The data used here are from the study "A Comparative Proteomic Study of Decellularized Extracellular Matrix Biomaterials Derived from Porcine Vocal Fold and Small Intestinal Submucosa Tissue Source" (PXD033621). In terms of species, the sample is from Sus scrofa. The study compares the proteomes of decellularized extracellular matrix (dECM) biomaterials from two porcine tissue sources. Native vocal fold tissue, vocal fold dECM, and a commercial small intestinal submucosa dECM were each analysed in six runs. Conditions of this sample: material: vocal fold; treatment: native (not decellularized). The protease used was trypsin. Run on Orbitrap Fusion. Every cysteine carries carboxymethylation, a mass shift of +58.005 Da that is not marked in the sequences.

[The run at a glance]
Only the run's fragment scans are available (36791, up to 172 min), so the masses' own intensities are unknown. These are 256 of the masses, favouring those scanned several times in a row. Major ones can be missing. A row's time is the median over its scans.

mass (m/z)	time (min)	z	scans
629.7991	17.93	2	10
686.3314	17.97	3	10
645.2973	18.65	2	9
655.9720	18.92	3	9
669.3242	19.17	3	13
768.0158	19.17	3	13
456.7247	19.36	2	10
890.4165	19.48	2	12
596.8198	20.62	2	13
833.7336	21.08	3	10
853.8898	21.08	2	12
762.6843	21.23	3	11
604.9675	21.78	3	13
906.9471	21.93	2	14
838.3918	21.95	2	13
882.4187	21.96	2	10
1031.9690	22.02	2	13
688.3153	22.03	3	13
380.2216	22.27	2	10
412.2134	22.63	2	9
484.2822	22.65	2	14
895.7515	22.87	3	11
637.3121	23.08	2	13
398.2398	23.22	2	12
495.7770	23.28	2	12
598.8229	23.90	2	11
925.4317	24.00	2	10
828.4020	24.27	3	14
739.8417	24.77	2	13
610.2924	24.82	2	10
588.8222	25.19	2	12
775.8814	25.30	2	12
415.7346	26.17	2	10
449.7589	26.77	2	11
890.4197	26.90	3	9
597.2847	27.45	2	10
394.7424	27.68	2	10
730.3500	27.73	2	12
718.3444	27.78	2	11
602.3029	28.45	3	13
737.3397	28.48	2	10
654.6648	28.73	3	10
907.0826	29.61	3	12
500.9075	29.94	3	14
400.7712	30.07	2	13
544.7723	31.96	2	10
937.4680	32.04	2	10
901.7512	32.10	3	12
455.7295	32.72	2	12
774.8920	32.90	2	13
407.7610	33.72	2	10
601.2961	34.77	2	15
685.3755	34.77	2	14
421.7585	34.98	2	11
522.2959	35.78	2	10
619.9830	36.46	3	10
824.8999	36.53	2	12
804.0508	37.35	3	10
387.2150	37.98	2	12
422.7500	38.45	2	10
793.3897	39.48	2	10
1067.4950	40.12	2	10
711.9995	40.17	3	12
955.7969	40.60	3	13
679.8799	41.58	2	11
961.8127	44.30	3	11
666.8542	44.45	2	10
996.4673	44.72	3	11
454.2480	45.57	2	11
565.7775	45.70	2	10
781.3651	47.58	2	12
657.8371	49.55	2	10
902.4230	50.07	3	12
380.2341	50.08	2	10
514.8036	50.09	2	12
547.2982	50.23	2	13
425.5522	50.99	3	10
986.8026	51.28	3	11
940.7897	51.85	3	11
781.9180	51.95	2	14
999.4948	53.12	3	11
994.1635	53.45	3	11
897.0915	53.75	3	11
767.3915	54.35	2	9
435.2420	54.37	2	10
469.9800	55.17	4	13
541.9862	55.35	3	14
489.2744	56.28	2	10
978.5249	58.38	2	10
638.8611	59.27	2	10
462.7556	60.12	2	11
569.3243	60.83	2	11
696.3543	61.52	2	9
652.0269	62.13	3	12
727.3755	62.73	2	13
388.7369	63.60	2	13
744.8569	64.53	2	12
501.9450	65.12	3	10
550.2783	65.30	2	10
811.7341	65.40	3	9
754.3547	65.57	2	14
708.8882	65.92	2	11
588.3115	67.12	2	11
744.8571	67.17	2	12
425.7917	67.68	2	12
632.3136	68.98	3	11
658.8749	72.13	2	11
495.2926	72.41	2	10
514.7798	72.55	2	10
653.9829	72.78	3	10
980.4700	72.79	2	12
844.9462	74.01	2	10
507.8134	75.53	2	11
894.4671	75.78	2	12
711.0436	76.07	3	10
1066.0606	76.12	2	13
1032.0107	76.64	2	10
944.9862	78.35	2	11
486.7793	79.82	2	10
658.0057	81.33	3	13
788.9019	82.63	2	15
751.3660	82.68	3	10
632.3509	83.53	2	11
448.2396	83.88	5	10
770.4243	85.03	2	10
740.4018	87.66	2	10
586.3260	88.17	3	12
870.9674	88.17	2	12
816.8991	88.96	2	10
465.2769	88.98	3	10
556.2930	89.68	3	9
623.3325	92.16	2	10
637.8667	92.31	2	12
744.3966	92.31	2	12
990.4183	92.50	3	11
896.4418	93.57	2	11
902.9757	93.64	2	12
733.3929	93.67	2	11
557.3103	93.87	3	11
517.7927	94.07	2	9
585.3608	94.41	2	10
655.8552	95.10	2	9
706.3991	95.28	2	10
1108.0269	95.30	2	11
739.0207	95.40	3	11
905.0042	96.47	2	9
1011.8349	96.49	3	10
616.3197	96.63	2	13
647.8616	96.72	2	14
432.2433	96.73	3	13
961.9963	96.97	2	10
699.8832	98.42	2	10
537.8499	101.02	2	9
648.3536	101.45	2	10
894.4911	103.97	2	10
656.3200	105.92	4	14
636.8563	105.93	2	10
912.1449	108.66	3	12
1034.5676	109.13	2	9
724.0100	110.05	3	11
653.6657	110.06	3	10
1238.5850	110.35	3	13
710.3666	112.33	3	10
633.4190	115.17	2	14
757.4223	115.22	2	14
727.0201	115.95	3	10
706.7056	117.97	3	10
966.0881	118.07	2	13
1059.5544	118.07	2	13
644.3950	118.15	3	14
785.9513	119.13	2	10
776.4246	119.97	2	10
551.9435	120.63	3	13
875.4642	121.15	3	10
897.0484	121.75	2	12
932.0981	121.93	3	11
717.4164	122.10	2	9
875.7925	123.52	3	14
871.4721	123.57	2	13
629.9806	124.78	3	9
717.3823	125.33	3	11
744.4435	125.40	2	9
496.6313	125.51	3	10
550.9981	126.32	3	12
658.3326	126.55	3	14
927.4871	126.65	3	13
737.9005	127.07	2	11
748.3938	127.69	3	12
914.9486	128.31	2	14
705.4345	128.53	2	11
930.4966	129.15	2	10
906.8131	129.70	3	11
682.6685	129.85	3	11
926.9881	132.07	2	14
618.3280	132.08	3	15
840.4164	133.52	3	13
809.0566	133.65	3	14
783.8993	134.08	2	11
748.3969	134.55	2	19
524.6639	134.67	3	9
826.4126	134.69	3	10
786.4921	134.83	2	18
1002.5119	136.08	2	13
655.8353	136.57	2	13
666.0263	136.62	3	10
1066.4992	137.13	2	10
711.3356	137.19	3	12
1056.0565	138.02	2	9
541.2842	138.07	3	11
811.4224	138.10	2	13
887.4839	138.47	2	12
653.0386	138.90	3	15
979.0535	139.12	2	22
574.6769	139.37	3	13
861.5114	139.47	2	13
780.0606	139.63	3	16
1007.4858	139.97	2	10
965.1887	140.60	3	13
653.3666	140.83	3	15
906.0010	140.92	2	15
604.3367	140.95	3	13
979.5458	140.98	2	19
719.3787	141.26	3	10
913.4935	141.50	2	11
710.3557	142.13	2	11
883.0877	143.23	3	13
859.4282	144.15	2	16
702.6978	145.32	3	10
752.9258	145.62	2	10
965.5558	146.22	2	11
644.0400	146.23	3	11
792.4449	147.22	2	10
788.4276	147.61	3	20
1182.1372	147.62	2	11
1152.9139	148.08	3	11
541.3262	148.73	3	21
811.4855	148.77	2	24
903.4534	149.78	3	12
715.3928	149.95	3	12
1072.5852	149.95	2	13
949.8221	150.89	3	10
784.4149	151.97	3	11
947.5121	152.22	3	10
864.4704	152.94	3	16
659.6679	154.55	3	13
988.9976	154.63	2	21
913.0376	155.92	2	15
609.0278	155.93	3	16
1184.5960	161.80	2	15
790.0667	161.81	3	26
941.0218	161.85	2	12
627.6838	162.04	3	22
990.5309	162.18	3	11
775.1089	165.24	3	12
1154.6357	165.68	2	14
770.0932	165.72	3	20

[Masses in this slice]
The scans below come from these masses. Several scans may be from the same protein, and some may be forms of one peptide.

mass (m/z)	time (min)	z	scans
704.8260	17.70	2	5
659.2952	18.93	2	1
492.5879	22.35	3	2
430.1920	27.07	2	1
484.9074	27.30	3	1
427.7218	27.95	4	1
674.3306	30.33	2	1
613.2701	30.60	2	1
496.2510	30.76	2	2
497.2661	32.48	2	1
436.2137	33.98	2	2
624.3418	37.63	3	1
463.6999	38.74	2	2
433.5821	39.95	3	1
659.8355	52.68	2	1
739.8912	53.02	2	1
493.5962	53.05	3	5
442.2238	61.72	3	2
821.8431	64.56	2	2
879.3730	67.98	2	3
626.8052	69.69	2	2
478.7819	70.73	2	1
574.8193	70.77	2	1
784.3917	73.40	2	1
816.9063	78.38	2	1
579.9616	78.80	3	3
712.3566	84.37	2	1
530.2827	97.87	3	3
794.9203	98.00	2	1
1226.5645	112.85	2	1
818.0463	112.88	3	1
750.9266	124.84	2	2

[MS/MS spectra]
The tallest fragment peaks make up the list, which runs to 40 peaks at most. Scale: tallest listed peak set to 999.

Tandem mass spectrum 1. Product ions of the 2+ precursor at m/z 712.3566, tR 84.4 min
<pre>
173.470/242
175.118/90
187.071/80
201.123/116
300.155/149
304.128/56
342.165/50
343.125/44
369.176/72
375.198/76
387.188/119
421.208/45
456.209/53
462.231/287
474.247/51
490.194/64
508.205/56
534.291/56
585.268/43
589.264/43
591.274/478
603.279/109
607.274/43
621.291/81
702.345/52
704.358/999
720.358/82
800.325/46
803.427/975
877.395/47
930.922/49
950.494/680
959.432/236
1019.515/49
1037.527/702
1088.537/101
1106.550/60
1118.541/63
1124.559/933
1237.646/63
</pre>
Suggested sequence: ADISSFVIESAER
Chance of being right: 99%
Protein: Myosin-binding protein C, fast-type (A0A8D1L1H3)
Assigned peaks: y1 175.118, b2 187.071, internal IS 201.123, b3 300.155, b4-H2O 369.176, y3 375.198, b4 387.188, internal SSFV 421.208, b5-H2O 456.209, y4 462.231, y5 591.274, b6-H2O 603.279, b6 621.291, b7-H2O 702.345, y6 704.358, b7 720.358, y7 803.427, y8 950.494, y9-H2O 1019.515, y9 1037.527, y10-H2O 1106.550, y10 1124.559, y11 1237.646

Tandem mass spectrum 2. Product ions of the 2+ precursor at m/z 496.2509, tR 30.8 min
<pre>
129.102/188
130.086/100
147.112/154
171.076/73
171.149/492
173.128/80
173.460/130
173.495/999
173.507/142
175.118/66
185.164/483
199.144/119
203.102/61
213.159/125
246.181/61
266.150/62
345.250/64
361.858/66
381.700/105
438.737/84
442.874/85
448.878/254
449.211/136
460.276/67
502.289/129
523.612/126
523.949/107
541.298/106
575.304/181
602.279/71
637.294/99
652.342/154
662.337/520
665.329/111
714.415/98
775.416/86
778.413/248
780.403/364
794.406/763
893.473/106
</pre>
Suggested sequence: ESLSDDVVK
Chance of being right: 99%
Protein: Hydroxysteroid dehydrogenase-like protein 2 (A0A8D0ZBJ9)
Assigned peaks: y1-H2O 129.102, y1-NH3 130.086, y1 147.112, y2 246.181, y3 345.250, y4 460.276, y5 575.304, y6 662.337, y7 775.416

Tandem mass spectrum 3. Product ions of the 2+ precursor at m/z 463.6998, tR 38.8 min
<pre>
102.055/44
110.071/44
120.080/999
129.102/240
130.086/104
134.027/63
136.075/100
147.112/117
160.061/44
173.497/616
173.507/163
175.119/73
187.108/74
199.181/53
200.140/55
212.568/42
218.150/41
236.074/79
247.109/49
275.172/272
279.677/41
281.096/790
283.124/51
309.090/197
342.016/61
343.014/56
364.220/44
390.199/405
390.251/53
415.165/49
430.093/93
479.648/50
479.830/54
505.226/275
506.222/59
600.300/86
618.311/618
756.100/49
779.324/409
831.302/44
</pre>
Suggested sequence: FCLDN(deam)GAK
Chance of being right: 99%
Protein: Phosphoglycerate kinase 1 (PGK1, Q7SIB7)
Assigned peaks: imm F 120.080, y1-H2O 129.102, y1-NH3 130.086, y1 147.112, y2-H2O 200.140, y2 218.150, y3 275.172, a2 281.096, b2 309.090, y4 390.199, y5 505.226, y6-H2O 600.300, y6 618.311, y7 779.324

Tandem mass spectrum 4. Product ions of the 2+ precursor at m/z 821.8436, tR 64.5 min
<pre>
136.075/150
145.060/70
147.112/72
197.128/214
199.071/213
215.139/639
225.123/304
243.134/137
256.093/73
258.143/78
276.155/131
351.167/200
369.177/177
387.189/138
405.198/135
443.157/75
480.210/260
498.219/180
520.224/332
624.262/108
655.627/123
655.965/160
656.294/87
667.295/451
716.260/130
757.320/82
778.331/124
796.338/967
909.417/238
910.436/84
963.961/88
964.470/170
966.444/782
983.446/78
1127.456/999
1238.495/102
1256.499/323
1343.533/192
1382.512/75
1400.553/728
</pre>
Suggested sequence: ELGSECGIEFDEEK
Chance of being right: 99%
Protein: Dolichyl-diphosphooligosaccharide--protein glycosyltransferase 48 kDa subunit (DDOST, Q29381)
Assigned peaks: internal GS 145.060, y1 147.112, a2 215.139, b2-H2O 225.123, b2 243.134, y2-H2O 258.143, y2 276.155, b4-H2O 369.177, b4 387.189, y3 405.198, b5-H2O 498.219, y4 520.224, y5 667.295, b7-H2O 716.260, y13++ 757.320, y6-H2O 778.331, y6 796.338, y7 909.417, y8 966.444, y9 1127.456, b11 1238.495, y10 1256.499, y11 1343.533, y12 1400.553

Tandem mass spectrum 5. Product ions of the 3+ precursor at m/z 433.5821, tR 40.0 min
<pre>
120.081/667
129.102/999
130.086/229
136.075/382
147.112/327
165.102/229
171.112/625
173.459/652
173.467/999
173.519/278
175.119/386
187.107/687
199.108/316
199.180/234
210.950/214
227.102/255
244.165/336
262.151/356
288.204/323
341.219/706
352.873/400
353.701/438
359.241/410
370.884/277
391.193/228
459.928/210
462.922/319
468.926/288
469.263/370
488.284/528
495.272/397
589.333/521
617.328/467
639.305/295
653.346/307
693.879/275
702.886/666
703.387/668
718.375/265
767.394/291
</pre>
Suggested sequence: LKPELTEEALR
Chance of being right: 90%
Protein: Afamin (A0A8D1VCX2)
Assigned peaks: y1 175.119, y2 288.204, y3 359.241, y4 488.284, y5 617.328, y6 718.375

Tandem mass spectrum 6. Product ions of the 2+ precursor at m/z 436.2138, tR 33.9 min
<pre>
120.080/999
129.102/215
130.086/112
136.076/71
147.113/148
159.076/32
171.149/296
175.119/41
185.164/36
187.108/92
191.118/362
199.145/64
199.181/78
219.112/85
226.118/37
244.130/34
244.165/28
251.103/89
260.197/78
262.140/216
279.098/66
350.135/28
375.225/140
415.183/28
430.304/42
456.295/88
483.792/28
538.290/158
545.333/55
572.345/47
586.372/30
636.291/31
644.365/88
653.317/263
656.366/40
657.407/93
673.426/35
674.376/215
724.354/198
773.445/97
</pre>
Suggested sequence: FADYIS(fo)K
Chance of being right: 90%
Protein: PRA1 family protein 3 (ARL6IP5, Q56P28)
Assigned peaks: imm F 120.080, y1-H2O 129.102, y1-NH3 130.086, imm Y 136.076, y1 147.113, a2 191.118, b2 219.112, y2-H2O 244.130, internal DY-CO 251.103, y2 262.140, internal DY 279.098, internal ADY 350.135, y3 375.225, y4 538.290, y5-NH3 636.291, y5 653.317, y6 724.354

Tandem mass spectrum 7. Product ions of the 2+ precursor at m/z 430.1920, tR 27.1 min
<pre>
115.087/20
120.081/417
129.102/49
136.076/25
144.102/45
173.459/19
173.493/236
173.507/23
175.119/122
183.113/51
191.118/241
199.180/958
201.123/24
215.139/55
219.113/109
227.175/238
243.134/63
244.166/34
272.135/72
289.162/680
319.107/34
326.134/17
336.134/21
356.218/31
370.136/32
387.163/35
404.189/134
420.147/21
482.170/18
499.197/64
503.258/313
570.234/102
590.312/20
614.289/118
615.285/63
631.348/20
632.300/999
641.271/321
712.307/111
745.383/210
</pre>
Suggested sequence: FAAAYCR
Chance of being right: 99%
Protein: Pyruvate dehydrogenase E1 component subunit alpha, somatic form, mitochondrial (PDHA1, P29804)
Assigned peaks: imm F 120.081, imm Y 136.076, y1 175.119, a2 191.118, b2 219.113, y2-NH3 319.107, y2 336.134, y3-NH3 482.170, y3 499.197, y4 570.234, y5 641.271, y6 712.307
Looks chimeric with: LLEVDNR, 2+, precursor 429.74. Ions: b2 227.175, y2 289.162, b3 356.218, y3 404.189, y4 503.258, y5 632.300, y6 745.383

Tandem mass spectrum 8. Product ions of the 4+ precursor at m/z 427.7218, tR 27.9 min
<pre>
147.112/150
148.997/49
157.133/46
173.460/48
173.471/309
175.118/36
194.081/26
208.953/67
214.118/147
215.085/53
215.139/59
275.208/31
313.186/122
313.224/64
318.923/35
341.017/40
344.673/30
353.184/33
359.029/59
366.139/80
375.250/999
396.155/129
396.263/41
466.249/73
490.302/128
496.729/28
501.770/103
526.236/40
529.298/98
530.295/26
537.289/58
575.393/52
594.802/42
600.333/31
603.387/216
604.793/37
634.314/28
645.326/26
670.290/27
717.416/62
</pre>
Suggested sequence: no reliable match

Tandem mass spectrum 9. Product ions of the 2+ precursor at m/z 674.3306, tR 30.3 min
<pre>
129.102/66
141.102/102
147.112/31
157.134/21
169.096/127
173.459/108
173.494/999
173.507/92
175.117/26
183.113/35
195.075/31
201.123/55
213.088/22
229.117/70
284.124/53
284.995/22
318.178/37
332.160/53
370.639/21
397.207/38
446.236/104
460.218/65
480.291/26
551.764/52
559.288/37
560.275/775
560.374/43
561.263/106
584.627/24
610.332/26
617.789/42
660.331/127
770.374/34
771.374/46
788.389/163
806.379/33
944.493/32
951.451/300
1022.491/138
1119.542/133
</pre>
Suggested sequence: LDPAYQVDQGNK
Chance of being right: 99%
Protein: Myosin-binding protein C, fast-type (A0A8D1L1H3)
Assigned peaks: y1-H2O 129.102, internal PA-CO 141.102, y1 147.112, internal PA 169.096, a2 201.123, internal DP 213.088, b2 229.117, internal DPA 284.124, y3 318.178, internal PAY 332.160, b4 397.207, y4 446.236, internal PAYQ 460.218, y10-NH3++ 551.764, internal PAYQV 559.288, b5 560.275, y5 561.263, y11++ 617.789, y6 660.331, b7-NH3 770.374, y7 788.389, y8 951.451, y9 1022.491, y10 1119.542

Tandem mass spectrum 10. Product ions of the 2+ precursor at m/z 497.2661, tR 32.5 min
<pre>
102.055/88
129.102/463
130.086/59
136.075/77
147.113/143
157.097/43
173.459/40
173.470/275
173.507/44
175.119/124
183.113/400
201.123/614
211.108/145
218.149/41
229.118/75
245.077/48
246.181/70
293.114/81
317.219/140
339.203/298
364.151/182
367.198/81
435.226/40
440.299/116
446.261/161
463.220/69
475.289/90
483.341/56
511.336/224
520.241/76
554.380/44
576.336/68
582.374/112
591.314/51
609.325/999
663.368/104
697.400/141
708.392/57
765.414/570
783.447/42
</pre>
Suggested sequence: EVGVYEAVK
Chance of being right: 99%
Protein: Malate dehydrogenase, cytoplasmic (MDH1, P11708)
Assigned peaks: a1 102.055, y1-H2O 129.102, y1-NH3 130.086, imm Y 136.075, y1 147.113, internal VG 157.097, a2 201.123, b2-H2O 211.108, b2 229.118, y2 246.181, internal YE 293.114, y3 317.219, internal YEA 364.151, b4-H2O 367.198, y4 446.261, internal VYEA 463.220, y5-H2O 591.314, y5 609.325, y6 708.392, y7 765.414

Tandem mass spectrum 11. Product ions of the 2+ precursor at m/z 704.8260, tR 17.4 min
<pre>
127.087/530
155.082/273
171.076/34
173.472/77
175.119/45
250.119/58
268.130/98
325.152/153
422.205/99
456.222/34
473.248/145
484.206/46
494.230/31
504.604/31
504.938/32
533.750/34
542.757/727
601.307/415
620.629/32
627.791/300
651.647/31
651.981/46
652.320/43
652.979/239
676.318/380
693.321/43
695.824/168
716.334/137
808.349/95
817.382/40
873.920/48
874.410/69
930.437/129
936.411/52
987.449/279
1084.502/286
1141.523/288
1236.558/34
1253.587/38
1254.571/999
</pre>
Suggested sequence: GPP(ox)GPTGANGP(ox)P(ox)GER
Chance of being right: 40%
Protein: Collagen type V alpha 3 chain (COL5A3, A0A8D1M359), if the peptide is right
Assigned peaks: a2 127.087, b2 155.082, internal P(ox)G 171.076, y1 175.119, b3-H2O 250.119, b3 268.130, b4 325.152, b5 422.205, y4-H2O 456.222, y10++ 494.230, y11-H2O++ 533.750, y11++ 542.757, y13++ 627.791, y14++ 676.318, p-H2O++ 695.824, y10 987.449, y11 1084.502, y12 1141.523, y13-H2O 1236.558, y13 1254.571

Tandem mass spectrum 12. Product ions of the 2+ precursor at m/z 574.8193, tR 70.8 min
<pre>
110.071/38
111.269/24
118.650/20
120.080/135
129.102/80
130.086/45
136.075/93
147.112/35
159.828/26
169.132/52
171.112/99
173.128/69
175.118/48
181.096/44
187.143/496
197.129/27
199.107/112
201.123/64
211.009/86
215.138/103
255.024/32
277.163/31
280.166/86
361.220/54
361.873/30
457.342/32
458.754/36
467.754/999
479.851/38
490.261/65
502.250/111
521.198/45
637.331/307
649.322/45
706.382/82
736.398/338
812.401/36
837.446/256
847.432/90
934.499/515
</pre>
Suggested sequence: TLPTVFESVR
Chance of being right: 99%
Protein: BTB domain-containing protein (A0A8D1K378)
Assigned peaks: imm F 120.080, internal PT-CO 171.112, internal TV-CO 173.128, y1 175.118, internal PT-H2O 181.096, a2 187.143, b2-H2O 197.129, internal PT 199.107, internal TV 201.123, b2 215.138, y3 361.220, y8++ 467.754, y4 490.261, y5 637.331, y6 736.398, y7 837.446, y8 934.499

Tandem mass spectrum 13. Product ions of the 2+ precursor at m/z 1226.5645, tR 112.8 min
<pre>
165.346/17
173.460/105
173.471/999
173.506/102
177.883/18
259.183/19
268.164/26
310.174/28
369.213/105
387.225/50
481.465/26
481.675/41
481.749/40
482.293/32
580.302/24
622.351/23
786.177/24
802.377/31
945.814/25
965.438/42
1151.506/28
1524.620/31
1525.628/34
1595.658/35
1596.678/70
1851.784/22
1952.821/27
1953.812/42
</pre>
Suggested sequence: ATLTITGAQAEDEADYFCALYK
Chance of being right: 90%
Protein: a variant or close relative of Ig-like domain-containing protein (A0A8D1T040)
Assigned peaks: b3-H2O 268.164, y2 310.174, b4-H2O 369.213, b4 387.225, b5-H2O 482.293, y6 802.377, y7 965.438, y9 1151.506, y12 1524.620, y12 iso1 1525.628, y13 1595.658, y16 1851.784, y17 1952.821, y17 iso1 1953.812

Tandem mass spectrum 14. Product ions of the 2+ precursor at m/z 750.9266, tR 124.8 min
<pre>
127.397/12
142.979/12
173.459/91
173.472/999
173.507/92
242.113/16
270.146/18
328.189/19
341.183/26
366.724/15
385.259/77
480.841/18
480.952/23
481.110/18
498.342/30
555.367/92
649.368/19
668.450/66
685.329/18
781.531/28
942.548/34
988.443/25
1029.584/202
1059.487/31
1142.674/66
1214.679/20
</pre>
Suggested sequence: VSTALSCLLGLPLR
Chance of being right: 99%
Protein: RNA 3'-terminal phosphate cyclase (RTCA, A0A8D0VCB0)
Assigned peaks: b3-H2O 270.146, b4-H2O 341.183, y3 385.259, y4 498.342, y5 555.367, y12-NH3++ 649.368, y6 668.450, y7 781.531, y8 942.548, y9 1029.584, y10 1142.674

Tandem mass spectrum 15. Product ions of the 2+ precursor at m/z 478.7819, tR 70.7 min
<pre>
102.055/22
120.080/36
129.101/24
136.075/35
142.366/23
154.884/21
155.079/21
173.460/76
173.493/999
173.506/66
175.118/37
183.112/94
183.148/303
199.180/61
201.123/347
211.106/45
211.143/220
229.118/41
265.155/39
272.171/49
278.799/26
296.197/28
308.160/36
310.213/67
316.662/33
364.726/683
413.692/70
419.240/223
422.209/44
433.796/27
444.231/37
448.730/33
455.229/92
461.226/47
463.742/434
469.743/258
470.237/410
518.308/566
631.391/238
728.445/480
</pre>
Suggested sequence: EVPLVFPR
Chance of being right: 99%
Protein: Acyl-CoA thioesterase 9 (ACOT9, A0A8W4FG64)
Assigned peaks: a1 102.055, imm F 120.080, y1 175.118, internal PL-CO 183.148, a2 201.123, b2-H2O 211.106, internal PL 211.143, b2 229.118, y2 272.171, b3-H2O 308.160, internal VPL 310.213, y6++ 364.726, y3 419.240, y4 518.308, y5 631.391, y6 728.445

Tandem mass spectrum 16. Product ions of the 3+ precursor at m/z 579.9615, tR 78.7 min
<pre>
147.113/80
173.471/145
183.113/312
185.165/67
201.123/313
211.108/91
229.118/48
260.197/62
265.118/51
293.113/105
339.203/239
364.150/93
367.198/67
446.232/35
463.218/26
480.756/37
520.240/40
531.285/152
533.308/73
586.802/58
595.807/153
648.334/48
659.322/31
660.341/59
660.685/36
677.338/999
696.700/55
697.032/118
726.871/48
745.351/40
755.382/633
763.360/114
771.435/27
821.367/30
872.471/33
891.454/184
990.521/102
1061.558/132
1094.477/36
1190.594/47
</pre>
Against scan 10, this peptide measures about 744.35 Da heavier. The peaks in common include scan 10's b2 and y1. Shifted by that mass: that scan's y2 to 990.521 (y8 here), y3 to 1061.558 (y9 here), y4 to 1190.594 (y10 here).
Suggested sequence: EVGVYEAVKDDSWLK
Chance of being right: 99%
Protein: Malate dehydrogenase, cytoplasmic (MDH1, P11708)
Assigned peaks: y1 147.113, a2 201.123, b2-H2O 211.108, b2 229.118, y2 260.197, internal YE-CO 265.118, internal YE 293.113, internal YEA 364.150, b4-H2O 367.198, y7++ 446.232, internal VYEA 463.218, y9++ 531.285, y4 533.308, y10-H2O++ 586.802, y10++ 595.807, y5 648.334, y11++ 677.338, y12++ 726.871, y6-H2O 745.351, y13++ 755.382, y6 763.360, y7 891.454, y8 990.521, y9 1061.558, y10 1190.594

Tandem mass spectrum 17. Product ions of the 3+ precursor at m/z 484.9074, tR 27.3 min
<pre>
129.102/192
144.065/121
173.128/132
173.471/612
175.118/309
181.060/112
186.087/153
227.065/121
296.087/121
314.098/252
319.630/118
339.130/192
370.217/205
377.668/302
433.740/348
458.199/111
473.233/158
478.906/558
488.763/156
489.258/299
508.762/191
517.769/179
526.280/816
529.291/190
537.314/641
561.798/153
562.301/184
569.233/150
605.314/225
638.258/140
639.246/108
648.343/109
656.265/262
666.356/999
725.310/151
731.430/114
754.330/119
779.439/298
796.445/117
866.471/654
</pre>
Suggested sequence: QDSAGQSLESFKR
Chance of being right: 99%
Protein: Myosin-binding protein C, fast-type (A0A8D1L1H3)
Assigned peaks: y1 175.118, internal GQ 186.087, b2-NH3 227.065, b3-NH3 314.098, y7++ 433.740, p-H2O+++ 478.906, y8-H2O++ 488.763, y8-NH3++ 489.258, y9-NH3++ 517.769, y9++ 526.280, y4 537.314, y10++ 561.798, y10++ iso1 562.301, b6-H2O 569.233, y11++ 605.314, y5-H2O 648.343, b7-H2O 656.265, y5 666.356, y6 779.439, y7 866.471

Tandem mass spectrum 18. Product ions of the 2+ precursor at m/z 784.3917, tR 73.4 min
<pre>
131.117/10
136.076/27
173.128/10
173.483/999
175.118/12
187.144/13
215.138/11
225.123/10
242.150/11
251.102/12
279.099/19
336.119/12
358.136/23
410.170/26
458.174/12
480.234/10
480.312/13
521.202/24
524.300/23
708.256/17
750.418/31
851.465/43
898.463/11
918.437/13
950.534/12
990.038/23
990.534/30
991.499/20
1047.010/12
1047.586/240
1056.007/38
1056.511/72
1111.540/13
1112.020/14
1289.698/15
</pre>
Suggested sequence: YDGGQPVTGYLLER
Chance of being right: 99%
Protein: Myosin-binding protein C, fast-type (A0A8D1L1H3)
Assigned peaks: imm Y 136.076, y1 175.118, a2 251.102, b2 279.099, b3 336.119, internal DGGQ 358.136, b5 521.202, y9++ 524.300, y6 750.418, y7 851.465, y8 950.534, y9 1047.586, y12 1289.698

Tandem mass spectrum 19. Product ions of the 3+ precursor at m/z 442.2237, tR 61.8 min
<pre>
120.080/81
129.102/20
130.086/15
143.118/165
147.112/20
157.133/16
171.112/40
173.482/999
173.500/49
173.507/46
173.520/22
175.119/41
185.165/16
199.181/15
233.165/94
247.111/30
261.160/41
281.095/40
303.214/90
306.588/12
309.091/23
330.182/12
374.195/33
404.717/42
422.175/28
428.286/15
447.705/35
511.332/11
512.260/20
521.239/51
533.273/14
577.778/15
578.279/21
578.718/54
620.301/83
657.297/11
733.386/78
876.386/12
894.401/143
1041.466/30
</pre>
Suggested sequence: AVLFCLSDDKR
Chance of being right: 99%
Protein: Cofilin-2 (CFL2, Q5G6V9)
Assigned peaks: imm F 120.080, a2 143.118, b2 171.112, y1 175.119, y2 303.214, internal LFC 422.175, y7++ 447.705, y8++ 521.239, y4 533.273, y9++ 577.778, y9++ iso1 578.279, y5 620.301, y6 733.386, y7-H2O 876.386, y7 894.401, y8 1041.466

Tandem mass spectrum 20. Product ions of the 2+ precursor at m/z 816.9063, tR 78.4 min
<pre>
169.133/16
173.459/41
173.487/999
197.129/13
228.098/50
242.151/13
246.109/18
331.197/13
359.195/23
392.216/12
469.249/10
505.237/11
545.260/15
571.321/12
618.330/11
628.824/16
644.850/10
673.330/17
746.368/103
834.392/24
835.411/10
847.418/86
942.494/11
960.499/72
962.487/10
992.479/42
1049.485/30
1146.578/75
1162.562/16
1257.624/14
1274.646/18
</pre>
Suggested sequence: TPM(ox)DLVLNWQNGTK
Chance of being right: 60%
Runners-up: RISNLAMSSYTFDK [10%]
Another sequence also explains some of the peaks.
Protein: Ankyrin repeat domain-containing protein 1 (ANKRD1, Q865U8), if the peptide is right
Assigned peaks, assuming the first: b6 673.330, y7 847.418, y8-H2O 942.494, y8 960.499

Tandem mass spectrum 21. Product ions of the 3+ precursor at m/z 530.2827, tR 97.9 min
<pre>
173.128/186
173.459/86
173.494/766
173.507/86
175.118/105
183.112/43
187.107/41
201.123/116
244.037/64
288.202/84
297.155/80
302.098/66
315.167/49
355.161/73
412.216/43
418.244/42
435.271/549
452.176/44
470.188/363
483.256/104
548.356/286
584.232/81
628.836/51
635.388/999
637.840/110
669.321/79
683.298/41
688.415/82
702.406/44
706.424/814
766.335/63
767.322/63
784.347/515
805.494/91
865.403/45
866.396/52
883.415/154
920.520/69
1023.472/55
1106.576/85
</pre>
Suggested sequence: VTNPAGEDVASIFLR
Chance of being right: 99%
Protein: Myosin-binding protein C, fast-type (A0A8D1L1H3)
Assigned peaks: a2 173.128, y1 175.118, b2-H2O 183.112, b2 201.123, y2 288.202, b3-H2O 297.155, internal GED 302.098, b3 315.167, internal PAGE 355.161, b4 412.216, y3-NH3 418.244, y3 435.271, internal PAGED 470.188, b5 483.256, y4 548.356, y12-H2O++ 628.836, y5 635.388, y12++ 637.840, b7 669.321, y6-H2O 688.415, y6 706.424, b8-H2O 766.335, b8-NH3 767.322, b8 784.347, y7 805.494, b9-H2O 865.403, b9-NH3 866.396, b9 883.415, y8 920.520, b11-H2O 1023.472, y10 1106.576

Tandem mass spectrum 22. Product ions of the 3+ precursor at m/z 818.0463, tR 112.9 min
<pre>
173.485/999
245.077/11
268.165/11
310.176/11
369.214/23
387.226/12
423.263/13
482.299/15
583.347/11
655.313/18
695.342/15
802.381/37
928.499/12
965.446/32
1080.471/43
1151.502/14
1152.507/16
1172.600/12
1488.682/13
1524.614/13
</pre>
The same neutral mass as scan 13, at another charge and at about the same time. Shared peaks include scan 13's b4, y2, y6, y7, y9 and y12.
Suggested sequence: ATLTITGAQAEDEADYFCALYK
Chance of being right: 90%
Protein: a variant or close relative of Ig-like domain-containing protein (A0A8D1T040)
Assigned peaks: b3-H2O 268.165, y2 310.176, b4-H2O 369.214, b4 387.226, y3 423.263, b5-H2O 482.299, b6-H2O 583.347, y5 655.313, y6 802.381, b10 928.499, y7 965.446, y8 1080.471, y9 1151.502, y9 iso1 1152.507, b12 1172.600, y12 1524.614

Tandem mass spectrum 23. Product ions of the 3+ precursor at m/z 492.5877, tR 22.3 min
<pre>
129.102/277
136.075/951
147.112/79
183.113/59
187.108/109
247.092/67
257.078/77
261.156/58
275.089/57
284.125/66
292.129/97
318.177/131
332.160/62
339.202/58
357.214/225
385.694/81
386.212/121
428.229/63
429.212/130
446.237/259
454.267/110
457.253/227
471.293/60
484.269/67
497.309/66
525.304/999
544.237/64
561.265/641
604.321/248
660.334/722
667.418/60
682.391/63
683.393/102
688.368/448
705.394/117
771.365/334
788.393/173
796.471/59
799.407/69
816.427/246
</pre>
Against scan 9, the neutral mass is about 128.09 Da heavier. The peaks in common include that scan's y1, y3, y4, y5, y6 and y7. Shifted by that mass: scan 9's b2 to 357.214 (b3 here), b4 to 525.304 (b5 here), b5 to 688.368 (b6 here).
Suggested sequence: KLDPAYQVDQGNK
Chance of being right: 99%
Protein: Myosin-binding protein C, fast-type (A0A8D1L1H3)
Assigned peaks: y1-H2O 129.102, imm Y 136.075, y1 147.112, y2 261.156, internal DPA 284.125, internal YQ 292.129, y3 318.177, internal PAY 332.160, b3-H2O 339.202, b3 357.214, y7-H2O++ 385.694, y4-H2O 428.229, y4-NH3 429.212, y4 446.237, b4 454.267, a5 497.309, b5 525.304, y5-NH3 544.237, y5 561.265, y6 660.334, b6 688.368, y7-NH3 771.365, y7 788.393, b7-NH3 799.407, b7 816.427

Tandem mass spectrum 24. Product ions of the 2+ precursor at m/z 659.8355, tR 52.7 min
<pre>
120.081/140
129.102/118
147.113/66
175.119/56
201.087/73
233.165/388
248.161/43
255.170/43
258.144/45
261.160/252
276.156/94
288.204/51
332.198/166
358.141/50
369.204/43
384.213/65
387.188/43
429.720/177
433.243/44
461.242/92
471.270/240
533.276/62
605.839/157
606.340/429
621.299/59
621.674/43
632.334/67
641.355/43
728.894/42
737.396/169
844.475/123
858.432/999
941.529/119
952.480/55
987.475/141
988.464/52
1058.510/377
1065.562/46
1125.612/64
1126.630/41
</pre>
Suggested sequence: FLAEPESAGELR
Chance of being right: 99%
Protein: BTB domain-containing protein (A0A8D1K378)
Assigned peaks: imm F 120.081, y1 175.119, internal AE 201.087, a2 233.165, b2 261.160, y2 288.204, b3 332.198, y8++ 429.720, a4 433.243, b4 461.242, y6 632.334, y8 858.432, y9 987.475, y10 1058.510

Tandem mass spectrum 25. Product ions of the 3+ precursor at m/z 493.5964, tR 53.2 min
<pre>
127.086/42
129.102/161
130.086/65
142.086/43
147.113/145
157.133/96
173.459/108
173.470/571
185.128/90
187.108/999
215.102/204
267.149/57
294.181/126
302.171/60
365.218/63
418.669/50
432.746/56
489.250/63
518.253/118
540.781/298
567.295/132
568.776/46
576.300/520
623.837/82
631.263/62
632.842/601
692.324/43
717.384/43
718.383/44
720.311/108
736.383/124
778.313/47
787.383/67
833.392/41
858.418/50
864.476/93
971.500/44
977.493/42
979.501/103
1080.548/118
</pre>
Suggested sequence: DVIATDKEEIAFK
Chance of being right: 99%
Protein: Malate dehydrogenase, cytoplasmic (MDH1, P11708)
Assigned peaks: y1-H2O 129.102, y1-NH3 130.086, y1 147.113, internal IA-CO 157.133, internal IA 185.128, a2 187.108, b2 215.102, y2 294.181, y3 365.218, y7++ 432.746, y9++ 540.781, y10-H2O++ 567.295, y10++ 576.300, y11-H2O++ 623.837, y11++ 632.842, y6-H2O 718.383, y6 736.383, y7 864.476, y8 979.501, y9 1080.548

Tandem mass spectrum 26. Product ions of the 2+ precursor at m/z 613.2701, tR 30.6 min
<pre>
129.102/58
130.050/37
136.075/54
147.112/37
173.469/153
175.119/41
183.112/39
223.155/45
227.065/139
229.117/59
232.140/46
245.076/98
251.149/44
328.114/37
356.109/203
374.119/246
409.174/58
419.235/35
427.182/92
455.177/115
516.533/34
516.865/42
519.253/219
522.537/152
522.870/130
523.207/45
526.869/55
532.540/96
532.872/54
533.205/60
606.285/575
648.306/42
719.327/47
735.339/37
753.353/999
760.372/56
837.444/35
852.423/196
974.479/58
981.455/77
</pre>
Suggested sequence: EDEVFSGTEGR
Chance of being right: 99%
Protein: Myosin-binding protein C, fast-type (A0A8D1L1H3)
Assigned peaks: y1 175.119, b2-H2O 227.065, internal EV 229.117, y2 232.140, b2 245.076, b3-H2O 356.109, b3 374.119, b4-H2O 455.177, y5 519.253, y6 606.285, y7-H2O 735.339, y7 753.353, y8 852.423, y9 981.455

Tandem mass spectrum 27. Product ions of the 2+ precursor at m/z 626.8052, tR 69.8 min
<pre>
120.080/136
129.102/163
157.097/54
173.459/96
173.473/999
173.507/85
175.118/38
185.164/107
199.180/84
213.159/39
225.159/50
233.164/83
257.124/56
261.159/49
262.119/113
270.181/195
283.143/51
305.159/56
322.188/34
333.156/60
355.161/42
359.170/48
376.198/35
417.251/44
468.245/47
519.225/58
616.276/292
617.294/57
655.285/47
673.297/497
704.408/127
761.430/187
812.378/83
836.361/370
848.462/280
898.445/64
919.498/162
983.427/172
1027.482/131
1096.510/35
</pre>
Suggested sequence: GVLFYGPPGCGK
Chance of being right: 99%
Protein: Transitional endoplasmic reticulum ATPase (VCP, P03974)
Assigned peaks: imm F 120.080, a2 129.102, b2 157.097, b3 270.181, b4 417.251, y5 519.225, y6 616.276, y7 673.297, y8 836.361, y9 983.427, y10 1096.510

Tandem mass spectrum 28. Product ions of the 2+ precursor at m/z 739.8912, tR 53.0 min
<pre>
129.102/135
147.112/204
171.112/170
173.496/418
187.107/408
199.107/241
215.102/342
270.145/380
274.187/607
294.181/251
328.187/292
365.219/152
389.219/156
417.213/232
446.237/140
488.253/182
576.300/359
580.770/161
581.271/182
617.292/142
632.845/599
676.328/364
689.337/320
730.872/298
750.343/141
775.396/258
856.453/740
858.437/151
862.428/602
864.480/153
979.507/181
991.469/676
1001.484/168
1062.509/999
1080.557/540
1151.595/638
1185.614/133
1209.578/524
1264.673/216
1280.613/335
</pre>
The same neutral mass as scan 25, at another charge and at about the same time. Shared peaks include scan 25's y1, y2, y3, y7, y8, y9, y10++ and y11++.
Suggested sequence: DVIATDKEEIAFK
Chance of being right: 99%
Protein: Malate dehydrogenase, cytoplasmic (MDH1, P11708)
Assigned peaks: y1-H2O 129.102, y1 147.112, a2 187.107, b2 215.102, y2 294.181, b3 328.187, y3 365.219, y10++ 576.300, y11++ 632.845, y7 864.480, y8 979.507, b9 1001.484, y9 1080.557, y10 1151.595, b11 1185.614, y11 1264.673
Looks chimeric with: TPAFAESVTEGDVR, 2+, precursor 739.86. Ions: b2 199.107, b3 270.145, y2 274.187, b4 417.213, y4 446.237, b5 488.253, b6 617.292, y6 676.328, y7 775.396, y8 862.428, y9 991.469, y10 1062.509, y11 1209.578, y12 1280.613

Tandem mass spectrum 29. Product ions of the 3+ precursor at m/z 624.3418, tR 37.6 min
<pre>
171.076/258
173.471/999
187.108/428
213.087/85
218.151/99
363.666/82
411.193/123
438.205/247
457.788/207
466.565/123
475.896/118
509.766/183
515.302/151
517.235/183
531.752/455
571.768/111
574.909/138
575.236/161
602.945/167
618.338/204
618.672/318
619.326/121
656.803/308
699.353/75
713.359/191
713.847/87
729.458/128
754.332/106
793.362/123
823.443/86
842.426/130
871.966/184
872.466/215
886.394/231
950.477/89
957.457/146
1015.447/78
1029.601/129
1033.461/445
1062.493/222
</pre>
Suggested sequence: KPDSVSVEN(deam)GKDALIVAK
Chance of being right: 85%
Protein: Myosin-binding protein C, fast-type (A0A8D1L1H3)
Assigned peaks: y2 218.151, b4-NH3 411.193, y9++ 457.788, y10++ 515.302, p-H2O+++ 618.338, p-NH3+++ 618.672, y7 729.458, y16++ 823.443, b8 842.426, y17++ 871.966, y17++ iso1 872.466, b9 957.457, y10 1029.601

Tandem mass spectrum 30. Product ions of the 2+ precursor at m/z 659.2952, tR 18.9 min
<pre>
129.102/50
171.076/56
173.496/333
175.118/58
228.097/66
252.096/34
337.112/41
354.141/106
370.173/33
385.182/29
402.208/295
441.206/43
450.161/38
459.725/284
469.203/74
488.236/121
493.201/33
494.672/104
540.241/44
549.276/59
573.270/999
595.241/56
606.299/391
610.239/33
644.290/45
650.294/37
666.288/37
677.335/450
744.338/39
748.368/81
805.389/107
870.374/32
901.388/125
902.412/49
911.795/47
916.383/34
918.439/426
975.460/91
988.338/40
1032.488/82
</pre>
Suggested sequence: unidentified

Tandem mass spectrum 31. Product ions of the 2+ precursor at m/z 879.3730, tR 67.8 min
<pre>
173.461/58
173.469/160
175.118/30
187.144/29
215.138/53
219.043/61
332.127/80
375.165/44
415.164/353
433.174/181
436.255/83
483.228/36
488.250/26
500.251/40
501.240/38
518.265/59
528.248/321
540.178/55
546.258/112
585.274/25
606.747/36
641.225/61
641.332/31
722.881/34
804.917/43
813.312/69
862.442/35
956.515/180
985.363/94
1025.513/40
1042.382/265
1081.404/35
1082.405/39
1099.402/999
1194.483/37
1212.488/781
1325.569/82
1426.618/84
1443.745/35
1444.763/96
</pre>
Suggested sequence: GCITIIGGGDTATCCAK
Chance of being right: 99%
Protein: Phosphoglycerate kinase 1 (PGK1, Q7SIB7) (or a close relative)
Assigned peaks: internal IT-CO 187.144, internal IT 215.138, b2 219.043, b3 332.127, b4-H2O 415.164, b4 433.174, a5 518.265, b5-H2O 528.248, y4 540.178, b5 546.258, y12++ 606.747, y5 641.225, b6-H2O 641.332, y7 813.312, y9 985.363, y10 1042.382, y11 1099.402, y12-H2O 1194.483, y12 1212.488, y13 1325.569, y14 1426.618

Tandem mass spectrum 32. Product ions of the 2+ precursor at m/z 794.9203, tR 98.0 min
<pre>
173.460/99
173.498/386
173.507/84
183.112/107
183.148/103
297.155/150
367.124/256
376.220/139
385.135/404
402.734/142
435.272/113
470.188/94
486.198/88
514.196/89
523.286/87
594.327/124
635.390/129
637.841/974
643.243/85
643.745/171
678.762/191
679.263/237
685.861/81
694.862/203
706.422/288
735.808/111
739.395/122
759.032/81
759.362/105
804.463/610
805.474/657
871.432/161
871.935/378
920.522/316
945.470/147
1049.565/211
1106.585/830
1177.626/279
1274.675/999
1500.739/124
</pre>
Same neutral mass as scan 21, at another charge and at about the same time. Shared peaks include scan 21's y3, y5, y6, y8, y10 and y12++.
Suggested sequence: VTNPAGEDVASIFLR
Chance of being right: 99%
Protein: Myosin-binding protein C, fast-type (A0A8D1L1H3)
Assigned peaks: b2-H2O 183.112, b3-H2O 297.155, y3 435.272, internal PAGED 470.188, y5 635.390, y12++ 637.841, y13-H2O++ 685.861, y13++ 694.862, y6 706.422, y8 920.522, y9 1049.565, y10 1106.585, y11 1177.626, y12 1274.675

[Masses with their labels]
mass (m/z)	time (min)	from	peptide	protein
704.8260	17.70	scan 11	GPP(ox)GPTGANGP(ox)P(ox)GER (only a guess)	COL5A3, if the peptide is right
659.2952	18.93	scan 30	no label	-
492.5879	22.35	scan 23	KLDPAYQVDQGNK	Myosin-binding protein C, fast-type (A0A8D1L1H3)
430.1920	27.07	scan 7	FAAAYCR	PDHA1
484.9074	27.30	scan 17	QDSAGQSLESFKR	Myosin-binding protein C, fast-type (A0A8D1L1H3)
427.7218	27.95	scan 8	no label	-
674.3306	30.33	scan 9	LDPAYQVDQGNK	Myosin-binding protein C, fast-type (A0A8D1L1H3)
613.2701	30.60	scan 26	EDEVFSGTEGR	Myosin-binding protein C, fast-type (A0A8D1L1H3)
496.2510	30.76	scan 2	ESLSDDVVK	Hydroxysteroid dehydrogenase-like protein 2 (A0A8D0ZBJ9)
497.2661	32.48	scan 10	EVGVYEAVK	MDH1
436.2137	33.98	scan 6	FADYIS(fo)K	ARL6IP5
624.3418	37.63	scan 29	KPDSVSVEN(deam)GKDALIVAK	Myosin-binding protein C, fast-type (A0A8D1L1H3)
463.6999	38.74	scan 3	FCLDN(deam)GAK	PGK1
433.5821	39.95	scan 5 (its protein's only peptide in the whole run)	LKPELTEEALR	Afamin (A0A8D1VCX2) (rests on one peptide)
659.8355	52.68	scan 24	FLAEPESAGELR	BTB domain-containing protein (A0A8D1K378)
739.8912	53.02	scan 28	DVIATDKEEIAFK	MDH1
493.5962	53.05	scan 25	DVIATDKEEIAFK	MDH1
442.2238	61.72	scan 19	AVLFCLSDDKR	CFL2
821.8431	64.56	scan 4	ELGSECGIEFDEEK	DDOST
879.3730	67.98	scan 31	GCITIIGGGDTATCCAK	PGK1 (or a close relative)
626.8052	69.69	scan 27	GVLFYGPPGCGK	VCP
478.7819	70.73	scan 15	EVPLVFPR	ACOT9
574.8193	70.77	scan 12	TLPTVFESVR	BTB domain-containing protein (A0A8D1K378)
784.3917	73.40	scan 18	YDGGQPVTGYLLER	Myosin-binding protein C, fast-type (A0A8D1L1H3)
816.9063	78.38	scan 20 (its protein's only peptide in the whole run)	TPM(ox)DLVLNWQNGTK (uncertain)	ANKRD1, if the peptide is right (rests on one peptide)
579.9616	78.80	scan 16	EVGVYEAVKDDSWLK	MDH1
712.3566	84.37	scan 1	ADISSFVIESAER	Myosin-binding protein C, fast-type (A0A8D1L1H3)
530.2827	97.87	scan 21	VTNPAGEDVASIFLR	Myosin-binding protein C, fast-type (A0A8D1L1H3)
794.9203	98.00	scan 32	VTNPAGEDVASIFLR	Myosin-binding protein C, fast-type (A0A8D1L1H3)
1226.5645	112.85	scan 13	ATLTITGAQAEDEADYFCALYK	a variant or close relative of Ig-like domain-containing protein (A0A8D1T040)
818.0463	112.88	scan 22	ATLTITGAQAEDEADYFCALYK	a variant or close relative of Ig-like domain-containing protein (A0A8D1T040)
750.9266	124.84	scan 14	VSTALSCLLGLPLR	RTCA

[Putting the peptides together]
- Scans 1, 9, 17, 18, 21, 23, 26, 29 and 32: 8 peptides of Myosin-binding protein C, fast-type (A0A8D1L1H3). These scans cover residues 57-74, 158-170, 240-252, 560-570, 577-589, 599-613 and 643-656 of its 1190 residues.
- Scans 3 and 31: 2 peptides of Phosphoglycerate kinase 1 (PGK1, Q7SIB7). These scans cover residues 49-56 and 366-382 of its 417 residues. 1 of the peptides could also come from a close relative.
- Scans 10, 16, 25 and 28: 3 peptides of Malate dehydrogenase, cytoplasmic (MDH1, P11708). These scans cover residues 67-79 and 206-220 of its 334 residues.
- Scans 12 and 24: 2 peptides of BTB domain-containing protein (A0A8D1K378). These scans cover residues 62-73 and 216-225 of its 624 residues.